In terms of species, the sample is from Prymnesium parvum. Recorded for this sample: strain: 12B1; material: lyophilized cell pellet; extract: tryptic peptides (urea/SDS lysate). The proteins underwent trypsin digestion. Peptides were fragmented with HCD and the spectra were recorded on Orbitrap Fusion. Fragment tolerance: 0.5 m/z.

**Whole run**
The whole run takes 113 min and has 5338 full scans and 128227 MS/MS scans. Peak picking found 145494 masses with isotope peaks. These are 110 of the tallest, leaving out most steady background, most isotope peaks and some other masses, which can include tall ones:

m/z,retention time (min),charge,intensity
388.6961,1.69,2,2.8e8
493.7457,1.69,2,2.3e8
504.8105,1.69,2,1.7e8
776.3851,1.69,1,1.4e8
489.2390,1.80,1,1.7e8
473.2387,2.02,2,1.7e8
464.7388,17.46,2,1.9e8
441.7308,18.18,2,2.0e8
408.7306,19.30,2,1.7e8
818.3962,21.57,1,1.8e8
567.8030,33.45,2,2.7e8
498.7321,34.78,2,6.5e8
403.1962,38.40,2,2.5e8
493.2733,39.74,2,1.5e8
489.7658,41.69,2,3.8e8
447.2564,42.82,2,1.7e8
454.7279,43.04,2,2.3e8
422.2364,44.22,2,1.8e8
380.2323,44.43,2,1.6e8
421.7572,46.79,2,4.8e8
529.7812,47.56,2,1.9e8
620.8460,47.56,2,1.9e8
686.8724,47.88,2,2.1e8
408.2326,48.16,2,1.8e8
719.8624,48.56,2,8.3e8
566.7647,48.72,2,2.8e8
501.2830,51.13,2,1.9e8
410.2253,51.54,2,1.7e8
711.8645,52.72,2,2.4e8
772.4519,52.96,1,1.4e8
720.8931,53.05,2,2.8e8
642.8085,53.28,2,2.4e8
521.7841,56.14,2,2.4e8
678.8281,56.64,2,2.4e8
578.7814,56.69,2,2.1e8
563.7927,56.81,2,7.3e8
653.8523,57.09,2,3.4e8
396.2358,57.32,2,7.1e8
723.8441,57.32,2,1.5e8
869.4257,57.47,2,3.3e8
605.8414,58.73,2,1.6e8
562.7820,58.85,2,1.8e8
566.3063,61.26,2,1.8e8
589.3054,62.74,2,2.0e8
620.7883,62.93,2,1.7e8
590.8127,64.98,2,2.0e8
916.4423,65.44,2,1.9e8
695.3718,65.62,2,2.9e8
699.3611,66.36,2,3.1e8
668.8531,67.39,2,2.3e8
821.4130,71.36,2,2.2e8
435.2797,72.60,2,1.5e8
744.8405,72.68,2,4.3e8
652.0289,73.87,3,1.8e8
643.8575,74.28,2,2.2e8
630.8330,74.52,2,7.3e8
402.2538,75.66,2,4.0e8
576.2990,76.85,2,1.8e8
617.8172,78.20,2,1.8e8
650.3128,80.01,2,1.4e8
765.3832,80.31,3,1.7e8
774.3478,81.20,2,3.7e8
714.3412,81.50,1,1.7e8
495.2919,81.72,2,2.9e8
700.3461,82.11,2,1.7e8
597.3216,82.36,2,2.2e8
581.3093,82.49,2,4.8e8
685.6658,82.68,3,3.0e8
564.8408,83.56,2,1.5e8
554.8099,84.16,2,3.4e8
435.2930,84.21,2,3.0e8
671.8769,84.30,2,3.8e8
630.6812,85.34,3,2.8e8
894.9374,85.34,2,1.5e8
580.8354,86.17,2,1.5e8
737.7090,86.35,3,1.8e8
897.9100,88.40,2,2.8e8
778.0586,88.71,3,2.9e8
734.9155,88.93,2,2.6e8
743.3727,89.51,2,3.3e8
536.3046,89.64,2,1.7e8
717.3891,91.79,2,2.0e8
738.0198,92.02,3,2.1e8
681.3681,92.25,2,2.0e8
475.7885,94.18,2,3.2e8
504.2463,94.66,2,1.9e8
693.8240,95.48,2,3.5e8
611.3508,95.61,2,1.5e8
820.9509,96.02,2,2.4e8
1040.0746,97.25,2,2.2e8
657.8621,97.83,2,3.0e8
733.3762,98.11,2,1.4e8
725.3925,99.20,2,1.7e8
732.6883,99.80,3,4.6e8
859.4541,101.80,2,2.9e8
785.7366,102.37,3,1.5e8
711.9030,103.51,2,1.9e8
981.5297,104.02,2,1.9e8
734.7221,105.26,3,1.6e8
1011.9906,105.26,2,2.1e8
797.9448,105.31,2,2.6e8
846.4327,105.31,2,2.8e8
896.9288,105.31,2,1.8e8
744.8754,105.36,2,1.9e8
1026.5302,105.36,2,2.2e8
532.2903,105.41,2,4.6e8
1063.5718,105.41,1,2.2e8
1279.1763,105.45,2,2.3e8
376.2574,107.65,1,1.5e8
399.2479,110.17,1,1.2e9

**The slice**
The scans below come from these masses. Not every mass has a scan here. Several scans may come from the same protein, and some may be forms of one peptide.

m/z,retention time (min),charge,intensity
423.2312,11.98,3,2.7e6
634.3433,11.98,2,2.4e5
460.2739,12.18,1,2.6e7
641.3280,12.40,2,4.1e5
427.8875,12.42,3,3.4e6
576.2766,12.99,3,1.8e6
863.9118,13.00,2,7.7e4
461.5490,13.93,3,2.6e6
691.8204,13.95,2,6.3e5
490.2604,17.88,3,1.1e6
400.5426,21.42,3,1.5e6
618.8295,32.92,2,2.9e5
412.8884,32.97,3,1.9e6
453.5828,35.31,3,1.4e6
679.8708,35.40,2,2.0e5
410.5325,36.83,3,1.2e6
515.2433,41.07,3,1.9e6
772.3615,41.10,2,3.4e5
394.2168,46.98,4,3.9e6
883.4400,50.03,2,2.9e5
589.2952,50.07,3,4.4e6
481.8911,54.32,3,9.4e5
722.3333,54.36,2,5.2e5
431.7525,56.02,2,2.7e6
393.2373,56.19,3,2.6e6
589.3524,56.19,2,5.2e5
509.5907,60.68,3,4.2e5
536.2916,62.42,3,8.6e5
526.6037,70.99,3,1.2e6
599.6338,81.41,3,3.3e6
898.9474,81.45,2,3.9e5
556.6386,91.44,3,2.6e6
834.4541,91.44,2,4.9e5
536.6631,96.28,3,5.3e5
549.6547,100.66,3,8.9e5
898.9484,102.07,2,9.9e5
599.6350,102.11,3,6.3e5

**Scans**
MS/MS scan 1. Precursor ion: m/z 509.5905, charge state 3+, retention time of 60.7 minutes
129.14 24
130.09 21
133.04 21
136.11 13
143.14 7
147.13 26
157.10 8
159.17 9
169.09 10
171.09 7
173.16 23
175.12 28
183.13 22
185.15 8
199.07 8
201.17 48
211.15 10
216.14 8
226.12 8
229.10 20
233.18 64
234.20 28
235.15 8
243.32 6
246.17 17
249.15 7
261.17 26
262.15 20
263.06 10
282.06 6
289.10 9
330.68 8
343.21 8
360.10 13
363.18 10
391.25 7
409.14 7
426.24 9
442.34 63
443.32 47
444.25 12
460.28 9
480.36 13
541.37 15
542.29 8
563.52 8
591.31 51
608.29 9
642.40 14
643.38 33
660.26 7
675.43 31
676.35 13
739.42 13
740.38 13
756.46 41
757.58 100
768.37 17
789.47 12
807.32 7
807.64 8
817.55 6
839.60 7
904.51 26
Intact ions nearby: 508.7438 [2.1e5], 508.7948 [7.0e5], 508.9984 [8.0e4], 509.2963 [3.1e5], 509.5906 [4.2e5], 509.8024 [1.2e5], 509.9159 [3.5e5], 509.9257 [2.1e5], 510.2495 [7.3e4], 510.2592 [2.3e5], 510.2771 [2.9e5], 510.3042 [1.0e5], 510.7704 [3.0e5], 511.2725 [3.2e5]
What it could be:
#1 SLKDFPAC[Carbamidomethyl]QAYVK, probability 0.99
Annotation: y1 = 147.13, y2 = 246.17, y3 = 409.14, y4 = 480.36, y5 = 608.29, y6 = 768.37, y7 = 839.60, b2 = 201.17, b5 = 591.31, b8^2 = 460.28, y1-H2O = 129.14, y3-H2O = 391.25, b2-H2O = 183.13, b4-H2O = 426.24, a2 = 173.16, Imm-Y = 136.11

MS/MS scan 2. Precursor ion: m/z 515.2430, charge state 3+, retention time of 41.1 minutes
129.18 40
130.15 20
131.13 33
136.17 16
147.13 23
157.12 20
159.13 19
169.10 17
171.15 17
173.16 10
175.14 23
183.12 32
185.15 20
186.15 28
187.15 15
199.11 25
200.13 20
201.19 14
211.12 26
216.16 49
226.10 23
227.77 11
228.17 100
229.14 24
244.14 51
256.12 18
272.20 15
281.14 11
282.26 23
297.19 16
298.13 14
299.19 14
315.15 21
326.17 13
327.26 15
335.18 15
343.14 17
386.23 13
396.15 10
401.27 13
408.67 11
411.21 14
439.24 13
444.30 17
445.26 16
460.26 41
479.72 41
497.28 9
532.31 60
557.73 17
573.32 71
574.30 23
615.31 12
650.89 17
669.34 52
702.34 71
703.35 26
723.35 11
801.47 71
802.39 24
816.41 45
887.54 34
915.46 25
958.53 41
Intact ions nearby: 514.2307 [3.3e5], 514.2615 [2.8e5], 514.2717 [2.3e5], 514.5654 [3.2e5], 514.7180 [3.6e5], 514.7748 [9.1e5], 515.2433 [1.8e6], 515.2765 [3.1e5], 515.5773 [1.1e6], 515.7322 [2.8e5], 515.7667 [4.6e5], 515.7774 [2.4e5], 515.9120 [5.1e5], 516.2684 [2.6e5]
What it could be:
#1 NEADGVAAFHSAQAR, probability 0.99
Annotation: y1 = 175.14, y4 = 445.26, y5 = 532.31, y6 = 669.34, y6^2 = 335.18, y7 = 816.41, y7^2 = 408.67, y8 = 887.54, y8^2 = 444.30, y9 = 958.53, y9^2 = 479.72, y11^2 = 557.73, y12^2 = 615.31, y13^2 = 650.89, b2 = 244.14, b3 = 315.15, y1-H2O = 157.12, y2-H2O = 228.17, b2-H2O = 226.10, b3-H2O = 297.19, a2 = 216.16

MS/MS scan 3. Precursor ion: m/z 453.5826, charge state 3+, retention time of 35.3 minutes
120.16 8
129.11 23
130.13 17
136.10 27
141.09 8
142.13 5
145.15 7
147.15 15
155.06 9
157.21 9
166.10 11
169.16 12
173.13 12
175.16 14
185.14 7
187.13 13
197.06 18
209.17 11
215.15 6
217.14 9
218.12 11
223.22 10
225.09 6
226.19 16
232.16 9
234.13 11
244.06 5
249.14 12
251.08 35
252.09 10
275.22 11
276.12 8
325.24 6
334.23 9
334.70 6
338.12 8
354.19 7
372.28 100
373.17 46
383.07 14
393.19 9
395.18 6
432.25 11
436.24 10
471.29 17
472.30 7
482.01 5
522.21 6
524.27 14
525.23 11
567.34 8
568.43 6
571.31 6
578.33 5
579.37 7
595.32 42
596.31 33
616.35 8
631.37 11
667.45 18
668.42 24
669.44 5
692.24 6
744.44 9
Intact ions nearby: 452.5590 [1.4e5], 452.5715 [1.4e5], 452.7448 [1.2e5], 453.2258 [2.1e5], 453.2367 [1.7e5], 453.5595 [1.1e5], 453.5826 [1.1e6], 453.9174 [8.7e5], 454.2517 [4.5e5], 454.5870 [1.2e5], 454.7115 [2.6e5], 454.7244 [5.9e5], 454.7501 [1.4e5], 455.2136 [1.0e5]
What it could be:
#1 LHSGEAPPVVPGAK, probability 0.99
Annotation: y1 = 147.15, y2 = 218.12, y3 = 275.22, y4 = 372.28, y5 = 471.29, y7 = 667.45, y7^2 = 334.23, y8^2 = 383.07, b2 = 251.08, b3 = 338.12, b5 = 524.27, b6 = 595.32, b7 = 692.24, b12^2 = 571.31, y1-H2O = 129.11, y4-H2O = 354.19, a2 = 223.22, a6 = 567.34, y5+i = 472.30

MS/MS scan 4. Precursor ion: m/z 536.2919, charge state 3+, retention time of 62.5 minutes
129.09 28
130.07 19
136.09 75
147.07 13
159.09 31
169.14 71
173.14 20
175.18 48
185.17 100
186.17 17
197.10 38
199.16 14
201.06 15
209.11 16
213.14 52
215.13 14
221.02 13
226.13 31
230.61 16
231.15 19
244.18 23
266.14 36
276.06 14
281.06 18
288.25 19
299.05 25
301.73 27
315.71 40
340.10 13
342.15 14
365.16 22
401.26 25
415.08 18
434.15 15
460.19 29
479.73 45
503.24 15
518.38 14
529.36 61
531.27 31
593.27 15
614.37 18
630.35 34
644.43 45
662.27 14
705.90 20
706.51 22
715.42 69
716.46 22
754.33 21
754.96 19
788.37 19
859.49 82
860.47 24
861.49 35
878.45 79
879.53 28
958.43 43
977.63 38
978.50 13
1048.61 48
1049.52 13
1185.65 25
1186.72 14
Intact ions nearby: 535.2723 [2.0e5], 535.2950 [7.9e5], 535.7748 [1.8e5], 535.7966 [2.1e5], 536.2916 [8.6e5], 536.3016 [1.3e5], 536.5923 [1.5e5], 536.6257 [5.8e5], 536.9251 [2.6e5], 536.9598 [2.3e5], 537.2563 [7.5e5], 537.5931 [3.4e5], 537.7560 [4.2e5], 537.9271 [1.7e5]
What it could be:
#1 VPPQHAVYADQLLR, probability 0.99
Annotation: y1 = 175.18, y2 = 288.25, y3 = 401.26, y4 = 529.36, y5 = 644.43, y6 = 715.42, y7 = 878.45, y8 = 977.63, y9 = 1048.61, y10 = 1185.65, y10^2 = 593.27, y12^2 = 705.90, y13^2 = 754.33, b2 = 197.10, b6 = 630.35, b6^2 = 315.71, b7^2 = 365.16, a2 = 169.14, a3 = 266.14, Imm-Y = 136.09, y6+i = 716.46, y7+i = 879.53, y8+i = 978.50, y9+i = 1049.52, y10+i = 1186.72

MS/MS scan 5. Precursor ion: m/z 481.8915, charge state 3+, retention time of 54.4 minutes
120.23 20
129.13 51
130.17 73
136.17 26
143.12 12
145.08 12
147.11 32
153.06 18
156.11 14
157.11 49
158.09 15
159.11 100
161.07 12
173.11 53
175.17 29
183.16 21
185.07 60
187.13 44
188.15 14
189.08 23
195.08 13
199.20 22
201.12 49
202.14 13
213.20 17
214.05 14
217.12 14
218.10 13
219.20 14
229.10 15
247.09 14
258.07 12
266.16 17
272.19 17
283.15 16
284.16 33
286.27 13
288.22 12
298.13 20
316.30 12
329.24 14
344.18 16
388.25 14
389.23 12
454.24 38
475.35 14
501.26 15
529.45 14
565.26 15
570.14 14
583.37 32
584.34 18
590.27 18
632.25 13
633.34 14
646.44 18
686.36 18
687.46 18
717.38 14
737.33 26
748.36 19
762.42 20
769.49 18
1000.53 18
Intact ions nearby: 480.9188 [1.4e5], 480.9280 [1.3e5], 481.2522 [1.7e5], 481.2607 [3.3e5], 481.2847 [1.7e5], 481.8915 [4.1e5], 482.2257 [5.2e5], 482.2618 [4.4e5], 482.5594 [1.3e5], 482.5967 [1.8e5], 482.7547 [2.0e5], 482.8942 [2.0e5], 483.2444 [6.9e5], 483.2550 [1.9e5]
What it could be:
#1 SPMGAGSSWEGLHK, probability 0.99
Annotation: y1 = 147.11, y2 = 284.16, y3^2 = 199.20, y4 = 454.24, y5 = 583.37, y6 = 769.49, y9 = 1000.53, b2 = 185.07, b4^2 = 187.13, y1-H2O = 129.13, y2-H2O = 266.16, b3-H2O = 298.13, b8-H2O^2 = 329.24, a2 = 157.11, a3 = 288.22, y5-H2O or y11^2 = 565.26, Imm-W = 159.11

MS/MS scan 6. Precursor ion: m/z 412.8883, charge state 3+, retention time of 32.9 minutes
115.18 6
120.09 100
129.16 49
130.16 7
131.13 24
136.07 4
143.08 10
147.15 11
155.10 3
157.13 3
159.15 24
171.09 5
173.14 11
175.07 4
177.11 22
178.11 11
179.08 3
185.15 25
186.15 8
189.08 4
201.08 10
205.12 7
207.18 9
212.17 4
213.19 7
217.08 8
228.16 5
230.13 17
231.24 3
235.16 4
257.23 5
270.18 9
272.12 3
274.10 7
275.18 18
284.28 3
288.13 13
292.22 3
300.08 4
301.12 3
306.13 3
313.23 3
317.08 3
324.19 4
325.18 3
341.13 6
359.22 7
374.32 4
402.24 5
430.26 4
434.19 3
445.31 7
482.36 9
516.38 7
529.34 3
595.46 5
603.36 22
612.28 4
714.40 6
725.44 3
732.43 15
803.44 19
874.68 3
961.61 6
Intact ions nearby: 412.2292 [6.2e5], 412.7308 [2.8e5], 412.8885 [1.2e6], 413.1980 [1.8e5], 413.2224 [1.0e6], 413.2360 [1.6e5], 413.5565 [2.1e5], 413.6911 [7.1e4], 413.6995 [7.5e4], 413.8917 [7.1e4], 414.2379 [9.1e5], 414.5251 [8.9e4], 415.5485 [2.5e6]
What it could be:
#1 AGFSAAESAAVKK, probability 0.99
Annotation: y1 = 147.15, y2 = 275.18, y3 = 374.32, y4 = 445.31, y5 = 516.38, y6 = 603.36, y7 = 732.43, y8 = 803.44, y8^2 = 402.24, y10 = 961.61, b5 = 434.19, y2-H2O = 257.23, y7-H2O = 714.40, b2 or y1-H2O = 129.16, Imm-F = 120.09

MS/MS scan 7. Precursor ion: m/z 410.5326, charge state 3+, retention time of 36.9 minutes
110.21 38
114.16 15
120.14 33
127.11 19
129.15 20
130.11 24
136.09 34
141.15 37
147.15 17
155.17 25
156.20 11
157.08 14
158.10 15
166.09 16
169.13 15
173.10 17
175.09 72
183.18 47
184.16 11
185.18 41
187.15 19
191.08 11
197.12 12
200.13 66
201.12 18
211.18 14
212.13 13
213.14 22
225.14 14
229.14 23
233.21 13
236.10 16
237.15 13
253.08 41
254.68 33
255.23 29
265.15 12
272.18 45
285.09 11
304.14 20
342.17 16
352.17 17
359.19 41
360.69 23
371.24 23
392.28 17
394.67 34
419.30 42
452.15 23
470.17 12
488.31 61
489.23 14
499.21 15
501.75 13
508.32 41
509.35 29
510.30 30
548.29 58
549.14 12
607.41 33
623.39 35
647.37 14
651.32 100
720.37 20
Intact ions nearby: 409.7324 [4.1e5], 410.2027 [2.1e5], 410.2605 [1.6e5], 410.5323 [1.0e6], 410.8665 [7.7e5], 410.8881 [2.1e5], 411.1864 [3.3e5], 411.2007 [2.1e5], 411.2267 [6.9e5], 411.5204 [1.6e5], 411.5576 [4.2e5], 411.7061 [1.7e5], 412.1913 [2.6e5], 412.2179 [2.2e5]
What it could be:
#1 NIVDHYESPR, probability 0.99
Annotation: y1 = 175.09, y2 = 272.18, y3 = 359.19, y4 = 488.31, y5 = 651.32, y6^2 = 394.67, y7^2 = 452.15, y8^2 = 501.75, y1-H2O = 157.08, y1-NH3 = 158.10, y3-NH3 = 342.17, a2 = 200.13, Imm-H = 110.21, Imm-Y = 136.09, y4+i = 489.23

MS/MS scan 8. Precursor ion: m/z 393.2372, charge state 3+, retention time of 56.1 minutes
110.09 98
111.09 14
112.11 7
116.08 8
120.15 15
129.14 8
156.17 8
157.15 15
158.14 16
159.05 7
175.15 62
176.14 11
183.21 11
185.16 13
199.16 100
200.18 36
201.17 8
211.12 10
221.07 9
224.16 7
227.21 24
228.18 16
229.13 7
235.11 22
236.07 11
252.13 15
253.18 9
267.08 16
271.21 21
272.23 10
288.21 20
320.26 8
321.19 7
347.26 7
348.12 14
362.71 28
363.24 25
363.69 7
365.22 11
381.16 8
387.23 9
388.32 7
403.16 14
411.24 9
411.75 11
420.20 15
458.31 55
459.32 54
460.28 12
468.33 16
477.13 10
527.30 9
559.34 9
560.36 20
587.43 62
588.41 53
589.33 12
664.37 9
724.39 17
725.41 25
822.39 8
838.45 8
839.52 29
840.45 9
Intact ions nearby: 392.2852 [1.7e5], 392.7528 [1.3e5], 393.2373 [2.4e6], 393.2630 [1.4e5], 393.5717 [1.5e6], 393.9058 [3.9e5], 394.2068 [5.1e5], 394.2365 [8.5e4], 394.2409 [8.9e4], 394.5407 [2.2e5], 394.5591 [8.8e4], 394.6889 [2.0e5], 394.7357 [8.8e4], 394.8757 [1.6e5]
What it could be:
#1 LLLNHEAVLR, probability 0.99
Annotation: y1 = 175.15, y2 = 288.21, y4 = 458.31, y5 = 587.43, y6 = 724.39, y6^2 = 362.71, y7 = 838.45, y7^2 = 420.20, b2 = 227.21, y1-H2O = 157.15, y1-NH3 = 158.14, y2-NH3 = 271.21, a2 = 199.16, Imm-H = 110.09

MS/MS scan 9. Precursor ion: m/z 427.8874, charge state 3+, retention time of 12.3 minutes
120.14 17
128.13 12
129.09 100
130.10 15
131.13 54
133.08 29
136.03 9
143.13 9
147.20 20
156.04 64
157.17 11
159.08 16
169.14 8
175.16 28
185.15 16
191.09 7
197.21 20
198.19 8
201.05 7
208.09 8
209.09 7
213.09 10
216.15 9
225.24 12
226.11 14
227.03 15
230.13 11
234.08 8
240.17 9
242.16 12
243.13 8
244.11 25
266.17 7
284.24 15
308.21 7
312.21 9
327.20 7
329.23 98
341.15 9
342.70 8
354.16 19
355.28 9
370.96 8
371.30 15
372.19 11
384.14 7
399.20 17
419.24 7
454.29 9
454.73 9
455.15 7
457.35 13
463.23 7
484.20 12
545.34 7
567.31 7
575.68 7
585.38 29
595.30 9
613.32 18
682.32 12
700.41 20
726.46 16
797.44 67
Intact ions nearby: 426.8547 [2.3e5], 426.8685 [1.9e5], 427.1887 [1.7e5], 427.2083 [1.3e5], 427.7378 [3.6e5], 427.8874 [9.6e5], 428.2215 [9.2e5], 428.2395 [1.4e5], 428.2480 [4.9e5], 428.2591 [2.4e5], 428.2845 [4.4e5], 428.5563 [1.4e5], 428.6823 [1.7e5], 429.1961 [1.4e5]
What it could be:
#1 IQDQPDQKPGR, probability 0.99
Annotation: y1 = 175.16, y3 = 329.23, y4 = 457.35, y5 = 585.38, y6 = 700.41, y7 = 797.44, y7^2 = 399.20, y8^2 = 463.23, b2 = 242.16, y3-NH3 = 312.21, b10-H2O^2 = 545.34

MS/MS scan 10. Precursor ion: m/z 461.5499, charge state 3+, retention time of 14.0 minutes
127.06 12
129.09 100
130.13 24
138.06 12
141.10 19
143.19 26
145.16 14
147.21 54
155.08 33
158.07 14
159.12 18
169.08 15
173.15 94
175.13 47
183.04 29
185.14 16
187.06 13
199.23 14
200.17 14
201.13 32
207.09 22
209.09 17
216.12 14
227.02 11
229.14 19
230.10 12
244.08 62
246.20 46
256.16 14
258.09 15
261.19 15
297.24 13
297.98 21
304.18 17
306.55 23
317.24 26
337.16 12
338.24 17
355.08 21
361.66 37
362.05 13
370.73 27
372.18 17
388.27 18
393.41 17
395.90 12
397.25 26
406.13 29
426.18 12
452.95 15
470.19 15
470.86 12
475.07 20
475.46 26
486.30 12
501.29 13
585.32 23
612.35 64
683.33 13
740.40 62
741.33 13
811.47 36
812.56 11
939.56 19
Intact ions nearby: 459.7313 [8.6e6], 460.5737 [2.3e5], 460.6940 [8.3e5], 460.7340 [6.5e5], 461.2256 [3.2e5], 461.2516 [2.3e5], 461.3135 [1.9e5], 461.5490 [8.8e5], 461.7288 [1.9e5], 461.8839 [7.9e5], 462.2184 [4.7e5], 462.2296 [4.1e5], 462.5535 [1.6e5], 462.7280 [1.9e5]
What it could be:
#1 GAEADGAAGAHSAAAR, probability 0.99
Annotation: y1 = 175.13, y2 = 246.20, y3 = 317.24, y3^2 = 159.12, y4 = 388.27, y6 = 612.35, y7 = 683.33, y8 = 740.40, y8^2 = 370.73, y9 = 811.47, y11 = 939.56, y11^2 = 470.19, b2 = 129.09, b3 = 258.09, b6 = 501.29, y2-NH3 = 229.14, b5-H2O = 426.18, y8+i = 741.33, y9+i = 812.56

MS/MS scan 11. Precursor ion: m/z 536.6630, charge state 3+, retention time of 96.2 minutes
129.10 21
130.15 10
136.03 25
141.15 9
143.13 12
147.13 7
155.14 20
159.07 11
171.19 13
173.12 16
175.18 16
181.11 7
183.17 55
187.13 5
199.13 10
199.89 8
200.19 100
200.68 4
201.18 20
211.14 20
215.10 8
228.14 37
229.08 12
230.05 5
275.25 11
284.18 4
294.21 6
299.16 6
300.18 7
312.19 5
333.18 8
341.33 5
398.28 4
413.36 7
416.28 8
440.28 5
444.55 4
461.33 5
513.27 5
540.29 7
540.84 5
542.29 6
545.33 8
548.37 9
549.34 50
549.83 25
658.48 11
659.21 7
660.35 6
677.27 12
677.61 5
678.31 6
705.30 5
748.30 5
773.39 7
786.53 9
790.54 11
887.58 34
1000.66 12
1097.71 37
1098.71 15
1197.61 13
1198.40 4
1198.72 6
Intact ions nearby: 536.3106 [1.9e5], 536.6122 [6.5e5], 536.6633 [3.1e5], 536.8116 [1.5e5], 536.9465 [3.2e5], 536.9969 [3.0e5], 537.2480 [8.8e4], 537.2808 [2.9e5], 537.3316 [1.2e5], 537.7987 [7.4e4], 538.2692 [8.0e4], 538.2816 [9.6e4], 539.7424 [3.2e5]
What it could be:
#1 NIIGIPLTQLELKR, probability 0.99
Annotation: y1 = 175.18, y3 = 416.28, y4 = 545.33, y5 = 658.48, y6 = 786.53, y7 = 887.58, y7^2 = 444.55, y8 = 1000.66, y9 = 1097.71, y9^2 = 549.34, b2 = 228.14, b3 = 341.33, b3^2 = 171.19, b2-NH3 = 211.14, a2 = 200.19, y9+i = 1098.71

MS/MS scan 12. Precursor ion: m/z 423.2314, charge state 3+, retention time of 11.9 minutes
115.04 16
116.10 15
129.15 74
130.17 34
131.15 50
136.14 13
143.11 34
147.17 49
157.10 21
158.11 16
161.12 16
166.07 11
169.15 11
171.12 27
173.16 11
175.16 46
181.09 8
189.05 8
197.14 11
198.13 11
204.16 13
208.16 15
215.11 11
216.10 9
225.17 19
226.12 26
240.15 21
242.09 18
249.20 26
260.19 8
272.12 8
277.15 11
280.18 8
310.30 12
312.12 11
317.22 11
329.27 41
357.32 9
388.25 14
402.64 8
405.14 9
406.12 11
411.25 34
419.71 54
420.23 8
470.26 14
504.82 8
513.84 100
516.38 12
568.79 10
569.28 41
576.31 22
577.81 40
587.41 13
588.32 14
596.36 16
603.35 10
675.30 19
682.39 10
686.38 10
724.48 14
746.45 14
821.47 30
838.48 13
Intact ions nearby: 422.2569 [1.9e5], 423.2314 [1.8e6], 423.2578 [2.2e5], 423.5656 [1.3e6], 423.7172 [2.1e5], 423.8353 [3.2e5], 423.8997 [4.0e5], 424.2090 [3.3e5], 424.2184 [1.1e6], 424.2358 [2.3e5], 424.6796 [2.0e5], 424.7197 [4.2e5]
What it could be:
#1 IQSTPQQRPGR, probability 0.99
Annotation: y1 = 175.16, y7 = 838.48, y7^2 = 419.71, y9^2 = 513.84, y10^2 = 577.81, b2 = 242.09, y2-NH3 = 215.11, b2-NH3 = 225.17, b3-NH3 or y3-NH3 = 312.12, y3 or b3 = 329.27, y8^2 or b8^2 = 470.26

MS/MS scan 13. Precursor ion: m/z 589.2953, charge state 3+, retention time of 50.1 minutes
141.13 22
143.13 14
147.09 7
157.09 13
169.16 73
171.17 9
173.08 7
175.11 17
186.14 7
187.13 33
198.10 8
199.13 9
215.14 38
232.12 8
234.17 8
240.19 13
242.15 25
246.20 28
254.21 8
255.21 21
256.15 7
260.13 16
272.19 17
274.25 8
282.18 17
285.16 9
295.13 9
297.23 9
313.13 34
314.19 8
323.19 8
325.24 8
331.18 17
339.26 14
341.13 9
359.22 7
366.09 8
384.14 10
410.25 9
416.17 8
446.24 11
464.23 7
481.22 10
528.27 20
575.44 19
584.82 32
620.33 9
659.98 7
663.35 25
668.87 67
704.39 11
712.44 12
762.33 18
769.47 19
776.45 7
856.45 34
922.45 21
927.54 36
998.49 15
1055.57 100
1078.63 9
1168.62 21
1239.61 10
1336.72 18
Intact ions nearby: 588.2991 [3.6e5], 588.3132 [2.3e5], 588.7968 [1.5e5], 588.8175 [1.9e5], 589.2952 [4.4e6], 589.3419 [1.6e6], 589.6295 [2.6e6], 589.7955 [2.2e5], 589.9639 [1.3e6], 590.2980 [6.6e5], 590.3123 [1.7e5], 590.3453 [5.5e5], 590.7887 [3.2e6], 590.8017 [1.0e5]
What it could be:
#1 VDGSAPAIGAASGHSLEAR, probability 0.99
Annotation: y1 = 175.11, y2 = 246.20, y5 = 575.44, y6 = 712.44, y7 = 769.47, y8 = 856.45, y9 = 927.54, y9^2 = 464.23, y10 = 998.49, y11 = 1055.57, y12 = 1168.62, y12^2 = 584.82, y13 = 1239.61, y13^2 = 620.33, y14 = 1336.72, y14^2 = 668.87, y15^2 = 704.39, y17^2 = 776.45, b2 = 215.14, b3 = 272.19, b4 = 359.22, y1-H2O = 157.09, y14-H2O^2 = 659.98, b3-H2O = 254.21, b4-H2O = 341.13, a2 = 187.13, a4 = 331.18

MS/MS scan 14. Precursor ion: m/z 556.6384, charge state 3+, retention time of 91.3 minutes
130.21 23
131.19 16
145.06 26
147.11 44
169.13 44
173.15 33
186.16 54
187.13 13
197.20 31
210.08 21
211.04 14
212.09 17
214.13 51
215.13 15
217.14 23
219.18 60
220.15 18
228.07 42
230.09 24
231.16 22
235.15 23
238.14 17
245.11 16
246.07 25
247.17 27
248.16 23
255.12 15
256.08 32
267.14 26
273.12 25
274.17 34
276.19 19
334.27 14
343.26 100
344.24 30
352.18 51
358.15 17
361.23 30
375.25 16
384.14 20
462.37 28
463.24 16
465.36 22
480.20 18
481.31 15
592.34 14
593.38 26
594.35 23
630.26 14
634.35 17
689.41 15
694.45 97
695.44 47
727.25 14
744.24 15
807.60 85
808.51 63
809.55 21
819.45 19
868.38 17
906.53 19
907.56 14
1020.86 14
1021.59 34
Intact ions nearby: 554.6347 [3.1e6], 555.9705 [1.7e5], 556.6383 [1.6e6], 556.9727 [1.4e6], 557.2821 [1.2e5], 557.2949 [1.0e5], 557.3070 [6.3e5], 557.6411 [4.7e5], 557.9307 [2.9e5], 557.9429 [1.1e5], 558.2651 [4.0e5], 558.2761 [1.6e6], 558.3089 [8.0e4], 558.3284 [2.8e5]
What it could be:
#1 DGTQFVNVLTLHPVK, probability 0.99
Annotation: y1 = 147.11, y3 = 343.26, y4 = 480.20, y5 = 593.38, y6 = 694.45, y7 = 807.60, y8 = 906.53, b2 = 173.15, b3 = 274.17, b3-H2O = 256.08, b4-H2O = 384.14, b6-H2O = 630.26, a2 = 145.06, y2 or a3 = 246.07, y6+i = 695.44, y8+i = 907.56

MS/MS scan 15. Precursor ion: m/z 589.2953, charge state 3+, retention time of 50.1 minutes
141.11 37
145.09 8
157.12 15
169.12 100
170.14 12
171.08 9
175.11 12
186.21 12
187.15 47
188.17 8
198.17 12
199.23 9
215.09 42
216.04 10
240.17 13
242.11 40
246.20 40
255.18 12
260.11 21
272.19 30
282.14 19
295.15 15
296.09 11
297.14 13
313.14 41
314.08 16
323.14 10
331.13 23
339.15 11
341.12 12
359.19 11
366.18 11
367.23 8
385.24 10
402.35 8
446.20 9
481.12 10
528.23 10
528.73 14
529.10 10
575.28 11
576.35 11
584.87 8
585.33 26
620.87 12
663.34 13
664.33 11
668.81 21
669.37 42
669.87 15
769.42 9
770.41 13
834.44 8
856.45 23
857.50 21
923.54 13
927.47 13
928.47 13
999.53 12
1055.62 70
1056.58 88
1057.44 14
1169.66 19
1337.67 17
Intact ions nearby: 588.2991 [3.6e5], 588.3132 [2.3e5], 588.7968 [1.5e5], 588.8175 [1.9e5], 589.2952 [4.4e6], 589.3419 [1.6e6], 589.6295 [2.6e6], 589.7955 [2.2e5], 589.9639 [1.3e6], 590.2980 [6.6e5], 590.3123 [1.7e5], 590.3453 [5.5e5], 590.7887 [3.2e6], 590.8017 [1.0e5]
Same precursor as scan 13 and at about the same time. Recurring here: scan 13's y2, y5, y7, y8, y9, y11, y12^2 and y14^2.
What it could be:
#1 VDGSAPAIGAASGHSLEAR, probability 0.99
Annotation: y1 = 175.11, y2 = 246.20, y5 = 575.28, y7 = 769.42, y8 = 856.45, y9 = 927.47, y11 = 1055.62, y11^2 = 528.73, y12^2 = 584.87, y14^2 = 668.81, b2 = 215.09, b3 = 272.19, b4 = 359.19, y1-H2O = 157.12, b4-H2O = 341.12, a2 = 187.15

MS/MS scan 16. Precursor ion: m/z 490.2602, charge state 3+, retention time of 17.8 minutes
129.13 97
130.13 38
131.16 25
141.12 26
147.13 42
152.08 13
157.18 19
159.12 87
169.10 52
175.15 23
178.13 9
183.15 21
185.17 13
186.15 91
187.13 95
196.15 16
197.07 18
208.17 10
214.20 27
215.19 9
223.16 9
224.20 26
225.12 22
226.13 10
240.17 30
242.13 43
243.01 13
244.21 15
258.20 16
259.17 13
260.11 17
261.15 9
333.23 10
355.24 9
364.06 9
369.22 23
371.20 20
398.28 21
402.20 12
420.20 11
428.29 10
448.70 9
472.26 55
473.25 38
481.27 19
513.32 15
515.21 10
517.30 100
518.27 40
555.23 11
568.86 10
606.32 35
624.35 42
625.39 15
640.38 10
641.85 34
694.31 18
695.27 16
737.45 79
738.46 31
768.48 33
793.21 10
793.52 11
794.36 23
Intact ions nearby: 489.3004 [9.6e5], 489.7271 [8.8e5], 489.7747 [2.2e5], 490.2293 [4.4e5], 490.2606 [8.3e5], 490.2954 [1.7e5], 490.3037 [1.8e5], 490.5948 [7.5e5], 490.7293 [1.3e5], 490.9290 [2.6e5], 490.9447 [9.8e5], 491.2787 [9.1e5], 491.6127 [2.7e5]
What it could be:
#1 DAAGEEKPRPSALK, probability 0.95
Annotation: y1 = 147.13, y2 = 260.11, y5 = 515.21, y7 = 768.48, y9^2 = 513.32, y11^2 = 606.32, y12^2 = 641.85, b2 = 187.13, b3 = 258.20, y1-H2O = 129.13, y2-H2O = 242.13, b2-H2O = 169.10, b6-H2O = 555.23, a2 = 159.12

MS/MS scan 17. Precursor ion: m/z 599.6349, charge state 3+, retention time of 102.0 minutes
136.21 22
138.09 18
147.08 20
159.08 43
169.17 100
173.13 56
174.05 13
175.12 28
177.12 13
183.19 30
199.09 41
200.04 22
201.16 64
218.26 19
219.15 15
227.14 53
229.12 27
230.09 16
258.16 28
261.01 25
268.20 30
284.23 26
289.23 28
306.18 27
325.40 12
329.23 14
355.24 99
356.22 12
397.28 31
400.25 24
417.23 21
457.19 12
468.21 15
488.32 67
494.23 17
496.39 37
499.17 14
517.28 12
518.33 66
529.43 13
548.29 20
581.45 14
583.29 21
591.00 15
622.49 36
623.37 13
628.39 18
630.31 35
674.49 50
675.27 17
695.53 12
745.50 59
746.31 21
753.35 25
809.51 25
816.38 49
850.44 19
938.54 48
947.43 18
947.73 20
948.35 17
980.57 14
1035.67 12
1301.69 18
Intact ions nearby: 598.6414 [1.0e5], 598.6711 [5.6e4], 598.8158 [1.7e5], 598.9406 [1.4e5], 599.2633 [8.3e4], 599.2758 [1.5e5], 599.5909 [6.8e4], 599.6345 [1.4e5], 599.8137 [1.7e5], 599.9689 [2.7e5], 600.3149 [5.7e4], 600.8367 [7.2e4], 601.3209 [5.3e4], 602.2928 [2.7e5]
What it could be:
#1 LDPAVPEQMAAWAQAAK, probability 0.99
Annotation: y1 = 147.08, y2 = 218.26, y3 = 289.23, y4 = 417.23, y5 = 488.32, y6 = 674.49, y7 = 745.50, y8 = 816.38, y9 = 947.43, y12 = 1301.69, b2 = 229.12, b4 = 397.28, b5 = 496.39, b8 = 850.44, a2 = 201.16, y4-NH3 or y8-NH3^2 = 400.25, Imm-W = 159.08, y7+i = 746.31

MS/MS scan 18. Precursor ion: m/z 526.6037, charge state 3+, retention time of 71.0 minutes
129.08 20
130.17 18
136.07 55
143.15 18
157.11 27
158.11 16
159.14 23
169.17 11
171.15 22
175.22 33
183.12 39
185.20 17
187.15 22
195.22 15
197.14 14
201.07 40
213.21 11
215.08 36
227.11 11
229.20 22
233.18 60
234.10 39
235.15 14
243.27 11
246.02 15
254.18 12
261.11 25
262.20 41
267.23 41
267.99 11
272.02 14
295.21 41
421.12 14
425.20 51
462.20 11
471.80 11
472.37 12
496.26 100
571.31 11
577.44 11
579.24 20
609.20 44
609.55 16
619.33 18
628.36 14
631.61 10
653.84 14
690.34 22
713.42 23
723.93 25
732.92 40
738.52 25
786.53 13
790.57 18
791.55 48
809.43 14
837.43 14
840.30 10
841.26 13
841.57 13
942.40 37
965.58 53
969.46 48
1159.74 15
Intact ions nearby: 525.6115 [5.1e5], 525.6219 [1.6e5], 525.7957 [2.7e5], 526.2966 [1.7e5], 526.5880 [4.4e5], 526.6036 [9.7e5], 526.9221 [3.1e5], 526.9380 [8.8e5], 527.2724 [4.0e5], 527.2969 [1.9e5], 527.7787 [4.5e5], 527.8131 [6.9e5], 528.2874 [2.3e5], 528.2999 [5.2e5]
What it could be:
#1 LGTFGHGAVELAYSR, probability 0.99
Annotation: y1 = 175.22, y2 = 262.20, y3 = 425.20, y3^2 = 213.21, y4 = 496.26, y5 = 609.20, y6 = 738.52, y7 = 837.43, y9 = 965.58, y11 = 1159.74, y12^2 = 653.84, y14^2 = 732.92, b2 = 171.15, b10 = 969.46, b12^2 = 577.44, y1-H2O = 157.11, y14-H2O^2 = 723.93, b3-H2O = 254.18, a2 = 143.15, Imm-Y = 136.07

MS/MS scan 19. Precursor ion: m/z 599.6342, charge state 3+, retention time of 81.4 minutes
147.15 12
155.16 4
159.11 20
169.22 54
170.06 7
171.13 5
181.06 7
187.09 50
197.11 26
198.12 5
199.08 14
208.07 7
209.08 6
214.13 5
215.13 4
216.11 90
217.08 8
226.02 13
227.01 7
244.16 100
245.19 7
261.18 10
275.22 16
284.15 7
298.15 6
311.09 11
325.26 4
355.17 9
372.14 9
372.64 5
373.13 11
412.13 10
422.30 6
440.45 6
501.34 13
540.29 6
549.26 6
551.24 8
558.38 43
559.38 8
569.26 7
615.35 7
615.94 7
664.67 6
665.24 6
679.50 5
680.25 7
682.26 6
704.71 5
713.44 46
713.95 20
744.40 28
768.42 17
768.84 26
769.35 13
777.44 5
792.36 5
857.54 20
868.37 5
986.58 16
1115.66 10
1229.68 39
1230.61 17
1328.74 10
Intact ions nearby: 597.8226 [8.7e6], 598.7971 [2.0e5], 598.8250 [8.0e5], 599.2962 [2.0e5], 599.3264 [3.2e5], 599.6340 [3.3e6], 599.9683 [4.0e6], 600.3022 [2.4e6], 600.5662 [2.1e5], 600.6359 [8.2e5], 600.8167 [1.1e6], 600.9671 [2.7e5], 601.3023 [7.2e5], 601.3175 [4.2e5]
What it could be:
#1 GWQPVNEELWGPEKK, probability 0.98
Annotation: y1 = 147.15, y2 = 275.22, y4 = 501.34, y5 = 558.38, y6 = 744.40, y7 = 857.54, y8 = 986.58, y9 = 1115.66, y10 = 1229.68, y10^2 = 615.35, y11 = 1328.74, y12^2 = 713.44, y13^2 = 777.44, b2 = 244.16, b3 = 372.14, b6 = 682.26, y13-H2O^2 = 768.42, b3-NH3 = 355.17, b5-NH3 = 551.24, a2 = 216.11, Imm-W = 159.11, y5+i = 559.38, y10+i = 1230.61

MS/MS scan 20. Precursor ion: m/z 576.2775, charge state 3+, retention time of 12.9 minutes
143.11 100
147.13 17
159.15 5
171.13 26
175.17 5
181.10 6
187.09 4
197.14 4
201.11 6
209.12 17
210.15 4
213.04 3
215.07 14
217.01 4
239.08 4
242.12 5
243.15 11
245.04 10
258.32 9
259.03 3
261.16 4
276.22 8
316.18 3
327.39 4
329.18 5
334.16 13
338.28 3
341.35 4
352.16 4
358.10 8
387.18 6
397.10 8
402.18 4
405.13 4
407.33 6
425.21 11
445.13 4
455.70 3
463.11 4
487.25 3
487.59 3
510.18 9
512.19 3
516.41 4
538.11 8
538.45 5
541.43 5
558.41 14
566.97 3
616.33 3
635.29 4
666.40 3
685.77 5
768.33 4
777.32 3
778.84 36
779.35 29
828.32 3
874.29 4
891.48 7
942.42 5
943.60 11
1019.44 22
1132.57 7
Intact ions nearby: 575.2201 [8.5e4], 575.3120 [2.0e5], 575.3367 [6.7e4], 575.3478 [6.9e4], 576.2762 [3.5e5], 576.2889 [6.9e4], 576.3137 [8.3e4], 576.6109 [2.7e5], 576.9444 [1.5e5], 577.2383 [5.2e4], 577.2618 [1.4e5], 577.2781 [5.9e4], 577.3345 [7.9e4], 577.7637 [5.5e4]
What it could be:
#1 AVGETHIKEENNEEK, probability 0.99
Annotation: y1 = 147.13, y2 = 276.22, y3 = 405.13, y7 = 891.48, y8 = 1019.44, y8^2 = 510.18, y9 = 1132.57, y9^2 = 566.97, y10^2 = 635.29, y11^2 = 685.77, y13^2 = 778.84, y14^2 = 828.32, b2 = 171.13, y3-H2O = 387.18, a2 = 143.11, a4 = 329.18

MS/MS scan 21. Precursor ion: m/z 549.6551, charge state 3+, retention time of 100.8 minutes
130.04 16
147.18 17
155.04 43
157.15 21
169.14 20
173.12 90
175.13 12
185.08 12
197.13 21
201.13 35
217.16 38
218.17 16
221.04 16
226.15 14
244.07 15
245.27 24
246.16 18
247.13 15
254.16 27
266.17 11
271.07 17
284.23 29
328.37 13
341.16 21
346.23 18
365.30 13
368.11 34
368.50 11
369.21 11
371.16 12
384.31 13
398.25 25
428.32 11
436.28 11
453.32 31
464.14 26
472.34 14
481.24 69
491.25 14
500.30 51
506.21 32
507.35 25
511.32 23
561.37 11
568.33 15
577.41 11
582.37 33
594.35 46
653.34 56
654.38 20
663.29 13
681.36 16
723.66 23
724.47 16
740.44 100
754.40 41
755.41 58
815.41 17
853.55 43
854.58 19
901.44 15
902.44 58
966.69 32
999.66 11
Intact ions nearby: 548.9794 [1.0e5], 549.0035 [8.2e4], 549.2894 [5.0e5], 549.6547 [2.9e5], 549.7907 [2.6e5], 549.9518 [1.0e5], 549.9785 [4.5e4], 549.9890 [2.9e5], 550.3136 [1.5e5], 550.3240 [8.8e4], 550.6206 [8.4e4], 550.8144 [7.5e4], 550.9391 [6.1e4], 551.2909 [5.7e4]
What it could be:
#1 ISPGVNLLLSAALNHK, probability 0.99
Annotation: y1 = 147.18, y2 = 284.23, y3 = 398.25, y4 = 511.32, y5 = 582.37, y6 = 653.34, y7 = 740.44, y8 = 853.55, y9 = 966.69, b2 = 201.13, b6 = 568.33, b7 = 681.36, y2-H2O = 266.17, b5-H2O = 436.28, a2 = 173.12, y6+i = 654.38, y8+i = 854.58

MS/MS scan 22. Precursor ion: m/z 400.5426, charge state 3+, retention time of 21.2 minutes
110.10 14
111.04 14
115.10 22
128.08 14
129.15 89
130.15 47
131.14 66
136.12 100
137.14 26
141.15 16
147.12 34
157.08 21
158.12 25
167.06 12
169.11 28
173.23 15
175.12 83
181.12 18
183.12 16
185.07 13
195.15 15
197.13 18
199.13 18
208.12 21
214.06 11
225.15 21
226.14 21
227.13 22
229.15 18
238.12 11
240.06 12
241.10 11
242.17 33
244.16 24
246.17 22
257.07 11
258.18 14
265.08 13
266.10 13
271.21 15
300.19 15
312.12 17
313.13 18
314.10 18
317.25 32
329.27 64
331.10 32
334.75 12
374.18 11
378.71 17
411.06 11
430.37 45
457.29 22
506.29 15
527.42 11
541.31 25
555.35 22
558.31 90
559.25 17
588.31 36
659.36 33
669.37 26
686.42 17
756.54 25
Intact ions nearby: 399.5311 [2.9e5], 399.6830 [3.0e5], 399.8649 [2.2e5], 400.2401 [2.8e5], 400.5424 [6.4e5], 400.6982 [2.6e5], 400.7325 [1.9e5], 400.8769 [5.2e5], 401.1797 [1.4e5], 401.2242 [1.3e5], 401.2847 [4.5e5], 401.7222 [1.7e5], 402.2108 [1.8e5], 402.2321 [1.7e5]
What it could be:
#1 IQDSPAMKPGR, probability 0.99
Annotation: y1 = 175.12, y3 = 329.27, y4 = 457.29, y5 = 588.31, y6 = 659.36, y7^2 = 378.71, b2 = 242.17, b5 = 541.31, b5^2 = 271.21, y1-H2O = 157.08, y1-NH3 = 158.12, b2-NH3 = 225.15

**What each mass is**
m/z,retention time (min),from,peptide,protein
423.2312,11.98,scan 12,IQSTPQQRPGR,LOV domain-containing protein (A0AB34K2J2)
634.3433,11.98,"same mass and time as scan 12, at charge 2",IQSTPQQRPGR,LOV domain-containing protein (A0AB34K2J2)
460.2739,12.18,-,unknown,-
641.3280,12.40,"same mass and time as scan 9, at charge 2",IQDQPDQKPGR,LOV domain-containing protein (A0AB34K2J2)
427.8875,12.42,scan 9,IQDQPDQKPGR,LOV domain-containing protein (A0AB34K2J2)
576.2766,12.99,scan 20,AVGETHIKEENNEEK,LOV domain-containing protein (A0AB34K2J2)
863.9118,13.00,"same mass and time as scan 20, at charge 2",AVGETHIKEENNEEK,LOV domain-containing protein (A0AB34K2J2)
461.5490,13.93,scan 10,GAEADGAAGAHSAAAR,LOV domain-containing protein (A0AB34K2J2)
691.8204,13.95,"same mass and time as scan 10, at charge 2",GAEADGAAGAHSAAAR,LOV domain-containing protein (A0AB34K2J2)
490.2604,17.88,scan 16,DAAGEEKPRPSALK,Glutathione transferase (A0AB34IUG0)
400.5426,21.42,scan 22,IQDSPAMKPGR,LOV domain-containing protein (A0AB34K2J2)
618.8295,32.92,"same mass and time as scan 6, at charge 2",AGFSAAESAAVKK,Photosystem II 12 kDa extrinsic protein (A0AB34JD60)
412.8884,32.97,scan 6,AGFSAAESAAVKK,Photosystem II 12 kDa extrinsic protein (A0AB34JD60)
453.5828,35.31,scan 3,LHSGEAPPVVPGAK,formate--tetrahydrofolate ligase (A0AB34K080)
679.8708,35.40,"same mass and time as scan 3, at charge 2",LHSGEAPPVVPGAK,formate--tetrahydrofolate ligase (A0AB34K080)
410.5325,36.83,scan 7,NIVDHYESPR,Iron-sulfur cluster assembly protein (A0AB34J8W4)
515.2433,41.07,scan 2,NEADGVAAFHSAQAR,LOV domain-containing protein (A0AB34K2J2)
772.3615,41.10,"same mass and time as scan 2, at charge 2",NEADGVAAFHSAQAR,LOV domain-containing protein (A0AB34K2J2)
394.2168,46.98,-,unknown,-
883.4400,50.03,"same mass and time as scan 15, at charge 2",VDGSAPAIGAASGHSLEAR,LOV domain-containing protein (A0AB34K2J2)
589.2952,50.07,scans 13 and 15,VDGSAPAIGAASGHSLEAR,LOV domain-containing protein (A0AB34K2J2)
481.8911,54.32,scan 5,SPMGAGSSWEGLHK,LOV domain-containing protein (A0AB34K2J2)
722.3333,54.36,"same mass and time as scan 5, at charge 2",SPMGAGSSWEGLHK,LOV domain-containing protein (A0AB34K2J2)
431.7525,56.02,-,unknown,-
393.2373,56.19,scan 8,LLLNHEAVLR,LOV domain-containing protein (A0AB34K2J2)
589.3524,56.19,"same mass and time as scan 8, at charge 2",LLLNHEAVLR,LOV domain-containing protein (A0AB34K2J2)
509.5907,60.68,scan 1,SLKDFPAC[Carbamidomethyl]QAYVK,Glutathione transferase (A0AB34IUG0)
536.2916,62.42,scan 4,VPPQHAVYADQLLR,LOV domain-containing protein (A0AB34K2J2)
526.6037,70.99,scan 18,LGTFGHGAVELAYSR,Mitochondrial import receptor subunit TOM40 (A0AB34INE8)
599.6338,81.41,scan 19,GWQPVNEELWGPEKK,Uncharacterized protein (A0AB34JZH5)
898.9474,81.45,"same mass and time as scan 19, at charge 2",GWQPVNEELWGPEKK,Uncharacterized protein (A0AB34JZH5)
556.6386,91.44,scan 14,DGTQFVNVLTLHPVK,LOV domain-containing protein (A0AB34K2J2)
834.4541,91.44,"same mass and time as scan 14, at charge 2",DGTQFVNVLTLHPVK,LOV domain-containing protein (A0AB34K2J2)
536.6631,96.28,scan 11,NIIGIPLTQLELKR,LOV domain-containing protein (A0AB34K2J2)
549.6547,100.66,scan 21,ISPGVNLLLSAALNHK,Mitochondrial import receptor subunit TOM40 (A0AB34INE8)
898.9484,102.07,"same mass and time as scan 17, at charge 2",LDPAVPEQMAAWAQAAK,LOV domain-containing protein (A0AB34K2J2)
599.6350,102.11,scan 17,LDPAVPEQMAAWAQAAK,LOV domain-containing protein (A0AB34K2J2)

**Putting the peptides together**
- Scans 1 and 16: 2 peptides of Glutathione transferase (AB1Y20_008633, A0AB34IUG0). These scans cover residues 4-17 and 203-215 of its 233 residues.
- Scans 2, 4, 5, 8, 9, 10, 11, 12, 13, 14, 15, 17, 20 and 22: 13 peptides of LOV domain-containing protein (AB1Y20_009768, A0AB34K2J2). These scans cover residues 109-123, 482-496, 600-609, 843-853, 1054-1068, 1204-1222, 1262-1275, 1317-1327, 1774-1787, 2155-2168, 2274-2289, 2522-2538 and 2870-2880 of its 3658 residues.
- Scans 18 and 21: 2 peptides of Mitochondrial import receptor subunit TOM40 (AB1Y20_011038, A0AB34INE8). These scans cover residues 187-201 and 254-269 of its 283 residues.